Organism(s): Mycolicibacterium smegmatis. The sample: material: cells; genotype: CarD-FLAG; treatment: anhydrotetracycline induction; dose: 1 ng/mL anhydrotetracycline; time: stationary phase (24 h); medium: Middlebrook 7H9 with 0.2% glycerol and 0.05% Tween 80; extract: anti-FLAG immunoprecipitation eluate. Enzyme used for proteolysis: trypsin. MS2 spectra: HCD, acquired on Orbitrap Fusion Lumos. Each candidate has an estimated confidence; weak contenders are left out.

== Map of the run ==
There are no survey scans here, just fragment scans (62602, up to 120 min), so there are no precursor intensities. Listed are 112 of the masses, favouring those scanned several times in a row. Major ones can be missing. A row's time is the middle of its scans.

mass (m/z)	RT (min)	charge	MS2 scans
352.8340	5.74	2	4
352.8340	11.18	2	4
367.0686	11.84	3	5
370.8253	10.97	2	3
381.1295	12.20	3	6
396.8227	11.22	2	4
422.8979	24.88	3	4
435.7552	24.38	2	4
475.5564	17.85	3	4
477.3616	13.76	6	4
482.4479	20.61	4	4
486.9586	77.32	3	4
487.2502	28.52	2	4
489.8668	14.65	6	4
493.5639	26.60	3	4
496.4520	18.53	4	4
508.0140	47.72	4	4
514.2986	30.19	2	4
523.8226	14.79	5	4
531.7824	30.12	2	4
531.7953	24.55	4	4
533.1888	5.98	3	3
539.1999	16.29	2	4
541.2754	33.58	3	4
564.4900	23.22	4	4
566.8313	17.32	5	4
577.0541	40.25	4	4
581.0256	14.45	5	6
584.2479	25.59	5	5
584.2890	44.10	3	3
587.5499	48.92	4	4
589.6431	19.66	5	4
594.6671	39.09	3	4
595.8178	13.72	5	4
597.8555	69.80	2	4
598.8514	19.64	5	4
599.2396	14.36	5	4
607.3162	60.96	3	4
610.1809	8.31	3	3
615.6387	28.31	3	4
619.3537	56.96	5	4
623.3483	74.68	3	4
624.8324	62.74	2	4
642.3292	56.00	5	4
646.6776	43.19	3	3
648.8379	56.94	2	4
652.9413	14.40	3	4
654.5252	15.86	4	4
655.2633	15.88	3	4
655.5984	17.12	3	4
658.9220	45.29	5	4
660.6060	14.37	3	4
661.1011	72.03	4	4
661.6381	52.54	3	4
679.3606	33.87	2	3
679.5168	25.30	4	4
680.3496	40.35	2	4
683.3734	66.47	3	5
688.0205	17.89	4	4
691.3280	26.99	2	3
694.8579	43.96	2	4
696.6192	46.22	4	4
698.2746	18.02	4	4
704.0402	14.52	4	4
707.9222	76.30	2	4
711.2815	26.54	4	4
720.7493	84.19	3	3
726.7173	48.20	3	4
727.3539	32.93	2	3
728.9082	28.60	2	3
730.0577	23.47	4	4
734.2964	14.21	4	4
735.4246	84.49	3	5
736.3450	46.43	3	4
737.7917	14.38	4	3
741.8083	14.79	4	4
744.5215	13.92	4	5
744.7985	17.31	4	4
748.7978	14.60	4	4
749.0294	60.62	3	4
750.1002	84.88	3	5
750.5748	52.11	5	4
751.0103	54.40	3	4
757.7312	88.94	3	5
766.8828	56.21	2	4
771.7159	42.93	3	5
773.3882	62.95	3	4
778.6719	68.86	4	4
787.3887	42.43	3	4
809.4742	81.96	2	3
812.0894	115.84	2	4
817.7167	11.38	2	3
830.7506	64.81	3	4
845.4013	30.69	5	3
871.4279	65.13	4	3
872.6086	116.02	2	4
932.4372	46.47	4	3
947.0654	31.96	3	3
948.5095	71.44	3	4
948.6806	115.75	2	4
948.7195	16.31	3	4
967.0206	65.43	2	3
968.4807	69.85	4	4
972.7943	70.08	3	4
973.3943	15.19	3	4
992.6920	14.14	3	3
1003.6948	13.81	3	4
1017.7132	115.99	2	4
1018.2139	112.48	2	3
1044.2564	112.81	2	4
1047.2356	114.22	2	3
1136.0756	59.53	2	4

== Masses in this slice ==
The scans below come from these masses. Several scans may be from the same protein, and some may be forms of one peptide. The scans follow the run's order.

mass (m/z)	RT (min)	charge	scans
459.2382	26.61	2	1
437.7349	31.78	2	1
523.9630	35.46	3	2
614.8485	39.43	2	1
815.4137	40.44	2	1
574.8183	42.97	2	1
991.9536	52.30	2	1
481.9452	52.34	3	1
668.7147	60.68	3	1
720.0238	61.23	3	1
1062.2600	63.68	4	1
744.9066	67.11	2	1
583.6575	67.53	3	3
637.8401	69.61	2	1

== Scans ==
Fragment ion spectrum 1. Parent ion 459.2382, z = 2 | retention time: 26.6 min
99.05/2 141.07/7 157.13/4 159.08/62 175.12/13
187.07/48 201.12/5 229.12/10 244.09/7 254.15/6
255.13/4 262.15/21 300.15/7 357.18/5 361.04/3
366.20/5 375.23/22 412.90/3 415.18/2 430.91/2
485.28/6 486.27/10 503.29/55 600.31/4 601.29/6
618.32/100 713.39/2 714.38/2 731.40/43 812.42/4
Fragment matches: 175.12 (y1 +R), 262.15 (y2 +S), 375.23 (y3 +I), 503.29 (y4 +Q), 618.32 (y5 +D), 731.40 (y6 +L), 366.20 (y6 2+), 187.07 (b2 +DA), 300.15 (b3 +L), 415.18 (b4 +D), 485.28 (y4-H2O), 486.27 (y4-NH3), 600.31 (y5-H2O), 601.29 (y5-NH3), 713.39 (y6-H2O), 159.08 (a2), 201.12 (internal IS), 229.12 (internal LD), 244.09 (internal DQ), 357.18 (internal LDQ)
Proposed peptide: DALDQISR - 99%
From: Transmembrane protein (MSMEI_3598, I7GA82)

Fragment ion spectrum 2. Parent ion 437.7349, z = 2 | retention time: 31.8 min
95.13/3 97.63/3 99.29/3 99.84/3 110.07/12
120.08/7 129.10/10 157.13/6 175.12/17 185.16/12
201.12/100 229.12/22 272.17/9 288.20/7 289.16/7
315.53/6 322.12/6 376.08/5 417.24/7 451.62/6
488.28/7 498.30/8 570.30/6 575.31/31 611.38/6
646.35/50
Fragment matches: 175.12 (y1 +R), 417.24 (y3 +IE), 488.28 (y4 +A), 575.31 (y5 +S), 646.35 (y6 +A), 229.12 (b2 +DL), 201.12 (a2)
Proposed peptide: DLASAIER - 98%
From: Alanine aminotransferase (aspC, I7G268)

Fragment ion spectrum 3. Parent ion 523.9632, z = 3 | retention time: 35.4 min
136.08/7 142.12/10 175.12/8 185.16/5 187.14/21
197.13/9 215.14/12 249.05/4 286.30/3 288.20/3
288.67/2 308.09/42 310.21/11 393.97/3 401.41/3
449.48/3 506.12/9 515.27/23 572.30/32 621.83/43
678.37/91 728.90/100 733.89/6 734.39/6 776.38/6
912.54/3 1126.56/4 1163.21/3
Fragment matches: 175.12 (y1 +R), 776.38 (y6), 515.27 (y8 2+ +PR), 572.30 (y9 2+ +N), 621.83 (y10 2+ +V), 678.37 (y11 2+ +L), 728.90 (y12 2+ +T), 215.14 (b2 +IT), 1126.56 (y9-NH3), 197.13 (b2-H2O), 310.21 (b3-H2O), 187.14 (a2)
Proposed peptide: ITLVNPRPEFVER - 99%
From: FAD-dependent pyridine nucleotide-disulfide oxidoreductase (MSMEI_5293, I7FK86)

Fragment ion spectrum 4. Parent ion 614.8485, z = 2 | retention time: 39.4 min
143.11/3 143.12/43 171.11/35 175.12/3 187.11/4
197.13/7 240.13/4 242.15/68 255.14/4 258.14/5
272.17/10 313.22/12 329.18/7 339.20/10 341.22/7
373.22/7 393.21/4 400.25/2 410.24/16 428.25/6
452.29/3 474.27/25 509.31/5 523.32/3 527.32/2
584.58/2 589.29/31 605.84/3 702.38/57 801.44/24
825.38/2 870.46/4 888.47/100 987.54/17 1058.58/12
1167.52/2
Fragment matches: 175.12 (y1 +R), 272.17 (y2 +P), 373.22 (y3 +T), 474.27 (y4 +T), 589.29 (y5 +D), 702.38 (y6 +L), 801.44 (y7 +V), 888.47 (y8 +S), 987.54 (y9 +V), 1058.58 (y10 +A), 171.11 (b2 +GI), 242.15 (b3 +A), 341.22 (b4 +V), 428.25 (b5 +S), 527.32 (b6 +V), 255.14 (y2-NH3), 870.46 (y8-H2O), 410.24 (b5-H2O), 509.31 (b6-H2O), 143.12 (a2), 313.22 (a4), 400.25 (a5), 605.84 (p-H2O 2+), 187.11 (internal VS), 240.13 (internal AVS-H2O), 258.14 (internal AVS)
Proposed peptide: GIAVSVLDTTPR - 99%
From: Transmembrane protein (MSMEI_3598, I7GA82)

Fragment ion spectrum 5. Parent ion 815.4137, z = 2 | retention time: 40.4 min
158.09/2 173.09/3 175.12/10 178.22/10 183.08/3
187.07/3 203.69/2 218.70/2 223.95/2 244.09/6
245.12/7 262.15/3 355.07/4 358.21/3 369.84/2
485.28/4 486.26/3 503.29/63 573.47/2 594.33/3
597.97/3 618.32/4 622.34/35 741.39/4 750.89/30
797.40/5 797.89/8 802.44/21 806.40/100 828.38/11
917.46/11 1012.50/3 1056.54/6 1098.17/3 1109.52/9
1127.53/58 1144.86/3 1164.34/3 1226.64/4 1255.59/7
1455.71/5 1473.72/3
Against scan 1, this peptide measures about 712.35 Da heavier. The peaks in common include scan 1's y1, y2, y4 and y5. Shifted by that mass: that scan's b3 to 1012.50 (b10 here), b4 to 1127.53 (b11 here).
Fragment matches: 175.12 (y1 +R), 262.15 (y2 +S), 503.29 (y4 +QI), 618.32 (y5 +D), 802.44 (y7 +AL), 917.46 (y8 +D), 622.34 (y11 2+ +GLR), 750.89 (y14 2+ +AGE), 828.38 (b8), 1012.50 (b10 +AL), 1127.53 (b11 +D), 1255.59 (b12 +Q), 1455.71 (b14 +IS), 158.09 (y1-NH3), 245.12 (y2-NH3), 358.21 (y3-NH3), 485.28 (y4-H2O), 486.26 (y4-NH3), 1056.54 (y9-NH3), 1226.64 (y11-NH3), 183.08 (b2-H2O), 1109.52 (b11-H2O), 173.09 (a2), 806.40 (p-H2O 2+), 187.07 (internal GE), 244.09 (internal DQ)
Proposed peptide: EAGEGLRDALDQISR - 99%
From: Transmembrane protein (MSMEI_3598, I7GA82)

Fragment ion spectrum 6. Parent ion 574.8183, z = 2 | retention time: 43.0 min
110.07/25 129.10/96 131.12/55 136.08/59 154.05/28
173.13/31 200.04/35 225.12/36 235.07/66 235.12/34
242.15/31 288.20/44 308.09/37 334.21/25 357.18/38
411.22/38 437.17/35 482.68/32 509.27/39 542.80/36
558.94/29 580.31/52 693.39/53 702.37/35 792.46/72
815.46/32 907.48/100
Fragment matches: 288.20 (y2 +IR), 580.31 (y4 +YE), 693.39 (y5 +L), 792.46 (y6 +V), 907.48 (y7 +D), 242.15 (b2 +LQ), 357.18 (b3 +D), 509.27 (y8-H2O 2+), 225.12 (b2-NH3), 136.08 (Imm-Y)
Proposed peptide: LQDVLYEIR - 99%
From: Alanine aminotransferase (aspC, I7G268)

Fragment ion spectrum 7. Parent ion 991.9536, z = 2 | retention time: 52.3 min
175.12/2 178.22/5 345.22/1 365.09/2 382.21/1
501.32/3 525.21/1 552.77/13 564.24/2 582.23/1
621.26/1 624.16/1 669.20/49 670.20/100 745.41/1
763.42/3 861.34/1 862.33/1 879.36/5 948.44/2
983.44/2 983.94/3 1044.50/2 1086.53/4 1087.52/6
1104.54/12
Fragment matches: 175.12 (y1 +R), 345.22 (y3 +VA), 501.32 (y4 +R), 763.42 (y6 +FD), 1104.54 (y9 +PED), 552.77 (y9 2+), 948.44 (y17 2+), 879.36 (b9), 745.41 (y6-H2O), 1086.53 (y9-H2O), 1087.52 (y9-NH3), 861.34 (b9-H2O), 862.33 (b9-NH3), 983.44 (p-NH3 2+), 564.24 (internal PFGFD), 983.94 (p-NH3 2+ isotope)
Proposed peptide: SGNGPFGFDPEDFDRVAR - 90%
From: Transmembrane protein (MSMEI_3598, I7GA82)

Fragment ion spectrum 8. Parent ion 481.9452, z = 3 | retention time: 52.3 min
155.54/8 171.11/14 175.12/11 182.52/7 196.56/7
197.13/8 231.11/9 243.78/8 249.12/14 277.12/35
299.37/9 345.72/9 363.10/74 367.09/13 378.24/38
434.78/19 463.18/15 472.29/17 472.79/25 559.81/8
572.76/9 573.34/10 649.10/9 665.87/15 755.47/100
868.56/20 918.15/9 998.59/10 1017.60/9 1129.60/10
Fragment matches: 175.12 (y1 +R), 755.47 (y6), 378.24 (y6 2+), 868.56 (y7 +L), 434.78 (y7 2+), 665.87 (y11 2+), 171.11 (b2 +IG), 463.18 (internal GEFE)
Proposed peptide: IGEFELPELLKR - 90%
From: amidase (MSMEG_6673, A0R6U3)

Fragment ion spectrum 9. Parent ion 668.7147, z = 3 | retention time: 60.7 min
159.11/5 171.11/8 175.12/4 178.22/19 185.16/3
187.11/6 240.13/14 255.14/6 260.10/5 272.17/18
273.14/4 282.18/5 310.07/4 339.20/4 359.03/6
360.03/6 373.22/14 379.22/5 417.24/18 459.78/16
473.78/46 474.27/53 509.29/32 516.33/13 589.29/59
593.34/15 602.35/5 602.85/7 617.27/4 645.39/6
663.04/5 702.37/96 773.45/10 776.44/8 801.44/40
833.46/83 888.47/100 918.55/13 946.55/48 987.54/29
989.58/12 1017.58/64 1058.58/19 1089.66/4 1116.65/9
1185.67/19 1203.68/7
Relative to scan 4, the neutral mass is about 775.44 Da heavier. The peaks in common include scan 4's y3, y4, y5, y6, y7, y8, y9 and y10. Moved by the same mass: scan 4's b2 to 946.55 (b8 here), b3 to 1017.58 (b9 here), b4 to 1116.65 (b10 here), b5 to 1203.68 (b11 here).
Fragment matches: 175.12 (y1 +R), 272.17 (y2 +P), 373.22 (y3 +T), 474.27 (y4 +T), 589.29 (y5 +D), 702.37 (y6 +L), 801.44 (y7 +V), 888.47 (y8 +S), 987.54 (y9 +V), 1058.58 (y10 +A), 516.33 (b4), 776.44 (b6 +PY), 833.46 (b7 +G), 417.24 (b7 2+), 946.55 (b8 +I), 473.78 (b8 2+), 1017.58 (b9 +A), 509.29 (b9 2+), 1116.65 (b10 +V), 1203.68 (b11 +S), 602.35 (b11 2+), 255.14 (y2-NH3), 1185.67 (b11-H2O), 593.34 (b11-H2O 2+), 918.55 (a8), 989.58 (a9), 663.04 (p-NH3 3+), 159.11 (internal VS-CO), 171.11 (internal GI), 187.11 (internal VS), 602.85 (b11 2+ isotope)
Proposed peptide: VRFLPYGIAVSVLDTTPR - 99%
From: Transmembrane protein (MSMEI_3598, I7GA82)

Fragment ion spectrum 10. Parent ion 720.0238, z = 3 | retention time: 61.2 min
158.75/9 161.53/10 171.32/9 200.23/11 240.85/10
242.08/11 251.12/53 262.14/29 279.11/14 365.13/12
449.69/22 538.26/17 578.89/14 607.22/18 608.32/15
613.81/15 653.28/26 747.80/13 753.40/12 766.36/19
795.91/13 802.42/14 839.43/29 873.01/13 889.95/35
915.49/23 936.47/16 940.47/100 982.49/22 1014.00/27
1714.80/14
Fragment matches: 538.26 (y4), 653.28 (y5 +D), 766.36 (y6 +L), 936.47 (y8 +GL), 795.91 (y15 2+), 839.43 (y16 2+ +S), 889.95 (y17 2+ +T), 940.47 (y18 2+ +T), 1014.00 (y19 2+ +F), 279.11 (b2 +MF), 251.12 (a2)
Proposed peptide: MFTTSGERAGLAGLLDEFSR - 90%
From: Transmembrane protein (MSMEI_3598, I7GA82)

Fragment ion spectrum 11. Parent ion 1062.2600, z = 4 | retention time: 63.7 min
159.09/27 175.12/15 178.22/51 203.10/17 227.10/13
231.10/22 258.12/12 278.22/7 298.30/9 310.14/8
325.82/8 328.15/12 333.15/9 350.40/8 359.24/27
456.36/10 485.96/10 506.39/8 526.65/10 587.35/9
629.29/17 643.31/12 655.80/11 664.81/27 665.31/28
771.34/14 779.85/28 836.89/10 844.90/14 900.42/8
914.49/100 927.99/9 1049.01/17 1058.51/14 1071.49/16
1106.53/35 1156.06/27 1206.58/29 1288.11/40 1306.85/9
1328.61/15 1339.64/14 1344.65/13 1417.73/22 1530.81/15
Fragment matches: 175.12 (y1 +R), 359.24 (y3 +AL), 587.35 (y5 +LD), 914.49 (y8 +PTE), 1417.73 (y12), 1530.81 (y13 +I), 1049.01 (y19 2+), 1106.53 (y20 2+ +D), 1156.06 (y21 2+ +V), 1206.58 (y22 2+ +T), 1288.11 (y23 2+ +Y), 1344.65 (y24 2+ +I), 231.10 (b2 +TE), 328.15 (b3 +P), 779.85 (b15 2+), 310.14 (b3-H2O), 771.34 (b15-NH3 2+), 203.10 (a2), 227.10 (internal EP), 258.12 (internal WA), 159.09 (Imm-W)
Proposed peptide: TEPETTGEKGDGVWAIYTVDDEGGAHIEQVFPTELDALR - 90%
From: Transmembrane protein (MSMEI_3598, I7GA82)

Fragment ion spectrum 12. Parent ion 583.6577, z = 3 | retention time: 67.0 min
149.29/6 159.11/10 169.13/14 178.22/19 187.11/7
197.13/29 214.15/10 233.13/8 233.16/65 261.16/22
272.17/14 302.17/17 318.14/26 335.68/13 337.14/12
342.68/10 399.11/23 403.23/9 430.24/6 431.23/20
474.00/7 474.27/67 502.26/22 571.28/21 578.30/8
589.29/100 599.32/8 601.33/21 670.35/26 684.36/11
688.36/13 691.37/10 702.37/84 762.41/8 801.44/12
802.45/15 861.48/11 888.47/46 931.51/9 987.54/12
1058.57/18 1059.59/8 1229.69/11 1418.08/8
Relative to scan 9, this peptide measures about 255.17 Da lighter. Recurring here: that scan's y2, y4, y5, y6, y7, y8, y9 and y10. Shifted by that mass: scan 9's b4 to 261.16 (b2 here), b7 to 578.30 (b5 here), b8 to 691.37 (b6 here), b9 to 762.41 (b7 here), b10 to 861.48 (b8 here).
Fragment matches: 272.17 (y2 +PR), 474.27 (y4 +TT), 589.29 (y5 +D), 702.37 (y6 +L), 801.44 (y7 +V), 888.47 (y8 +S), 987.54 (y9 +V), 1058.57 (y10 +A), 261.16 (b2 +FL), 578.30 (b5 +PYG), 691.37 (b6 +I), 762.41 (b7 +A), 861.48 (b8 +V), 571.28 (y5-H2O), 684.36 (y6-H2O), 342.68 (y6-H2O 2+), 233.16 (a2), 159.11 (internal VS-CO), 187.11 (internal VS), 318.14 (internal PYG), 431.23 (internal LPYG), 502.26 (internal PYGIA), 601.33 (internal PYGIAV)
Proposed peptide: FLPYGIAVSVLDTTPR - 99%
From: Transmembrane protein (MSMEI_3598, I7GA82)

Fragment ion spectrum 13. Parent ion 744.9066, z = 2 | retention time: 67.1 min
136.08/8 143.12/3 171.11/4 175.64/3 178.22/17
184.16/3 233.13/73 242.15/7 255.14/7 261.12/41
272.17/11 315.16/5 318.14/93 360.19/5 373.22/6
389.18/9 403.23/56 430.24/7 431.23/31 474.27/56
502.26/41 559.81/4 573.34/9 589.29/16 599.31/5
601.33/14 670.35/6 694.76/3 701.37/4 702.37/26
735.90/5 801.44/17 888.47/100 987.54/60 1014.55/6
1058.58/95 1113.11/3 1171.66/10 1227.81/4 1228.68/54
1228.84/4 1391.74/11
Compared with scan 4, this peptide measures about 260.12 Da heavier. The peaks in common include scan 4's y3, y4, y5, y6, y7, y8, y9 and y10. Shifted by that mass: scan 4's b2 to 431.23 (b4 here), b3 to 502.26 (b5 here), b4 to 601.33 (b6 here).
Fragment matches: 272.17 (y2 +PR), 373.22 (y3 +T), 474.27 (y4 +T), 589.29 (y5 +D), 702.37 (y6 +L), 801.44 (y7 +V), 888.47 (y8 +S), 987.54 (y9 +V), 1058.58 (y10 +A), 1171.66 (y11 +I), 1228.68 (y12 +G), 1391.74 (y13 +Y), 261.12 (b2 +PY), 318.14 (b3 +G), 431.23 (b4 +I), 502.26 (b5 +A), 601.33 (b6 +V), 255.14 (y2-NH3), 670.35 (b7-H2O), 233.13 (a2), 403.23 (a4), 573.34 (a6), 735.90 (p-H2O 2+), 143.12 (internal GI-CO), 171.11 (internal GI), 242.15 (internal GIA), 136.08 (Imm-Y)
Proposed peptide: PYGIAVSVLDTTPR - 99%
From: Transmembrane protein (MSMEI_3598, I7GA82)

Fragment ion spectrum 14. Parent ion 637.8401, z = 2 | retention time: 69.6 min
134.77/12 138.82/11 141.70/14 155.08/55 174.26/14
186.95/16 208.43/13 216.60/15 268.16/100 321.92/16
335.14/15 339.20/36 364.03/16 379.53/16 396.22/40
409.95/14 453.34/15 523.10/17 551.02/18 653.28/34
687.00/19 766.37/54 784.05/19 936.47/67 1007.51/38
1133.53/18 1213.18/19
Compared with scan 10, this peptide measures about 883.38 Da lighter. Shared peaks include scan 10's y5, y6 and y8.
Fragment matches: 653.28 (y5), 766.37 (y6 +L), 936.47 (y8 +GL), 1007.51 (y9 +A), 155.08 (b2 +[Delta:H(2)C(2)]-AG), 268.16 (b3 +L), 339.20 (b4 +A), 396.22 (b5 +G)
Proposed peptide: [Delta:H(2)C(2)]-AGLAGLLDEFSR - 90%
From: Transmembrane protein (MSMEI_3598, I7GA82)

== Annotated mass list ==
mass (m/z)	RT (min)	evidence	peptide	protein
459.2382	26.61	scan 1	DALDQISR	Transmembrane protein (I7GA82)
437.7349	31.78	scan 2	DLASAIER	aspC
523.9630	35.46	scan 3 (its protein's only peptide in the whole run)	ITLVNPRPEFVER	FAD-dependent pyridine nucleotide-disulfide oxidoreductase (I7FK86) (rests on one peptide)
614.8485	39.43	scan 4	GIAVSVLDTTPR	Transmembrane protein (I7GA82)
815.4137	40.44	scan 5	EAGEGLRDALDQISR	Transmembrane protein (I7GA82)
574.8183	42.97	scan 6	LQDVLYEIR	aspC
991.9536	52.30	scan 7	SGNGPFGFDPEDFDRVAR	Transmembrane protein (I7GA82)
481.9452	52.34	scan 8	IGEFELPELLKR	amidase (A0R6U3)
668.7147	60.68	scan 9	VRFLPYGIAVSVLDTTPR	Transmembrane protein (I7GA82)
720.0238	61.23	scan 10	MFTTSGERAGLAGLLDEFSR	Transmembrane protein (I7GA82)
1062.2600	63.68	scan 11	TEPETTGEKGDGVWAIYTVDDEGGAHIEQVFPTELDALR	Transmembrane protein (I7GA82)
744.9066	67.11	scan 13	PYGIAVSVLDTTPR	Transmembrane protein (I7GA82)
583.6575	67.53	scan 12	FLPYGIAVSVLDTTPR	Transmembrane protein (I7GA82)
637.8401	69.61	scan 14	[Delta:H(2)C(2)]-AGLAGLLDEFSR	Transmembrane protein (I7GA82)

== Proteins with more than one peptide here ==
- Scans 1, 4, 5, 7, 9, 10, 11, 12, 13 and 14: 10 peptides of Transmembrane protein (MSMEI_3598, I7GA82). These scans cover residues 2-54, 60-98 and 110-127 of its 143 residues.
- Scans 2 and 6: 2 peptides of Alanine aminotransferase (aspC, I7G268). These scans cover residues 35-43 and 413-420 of its 430 residues.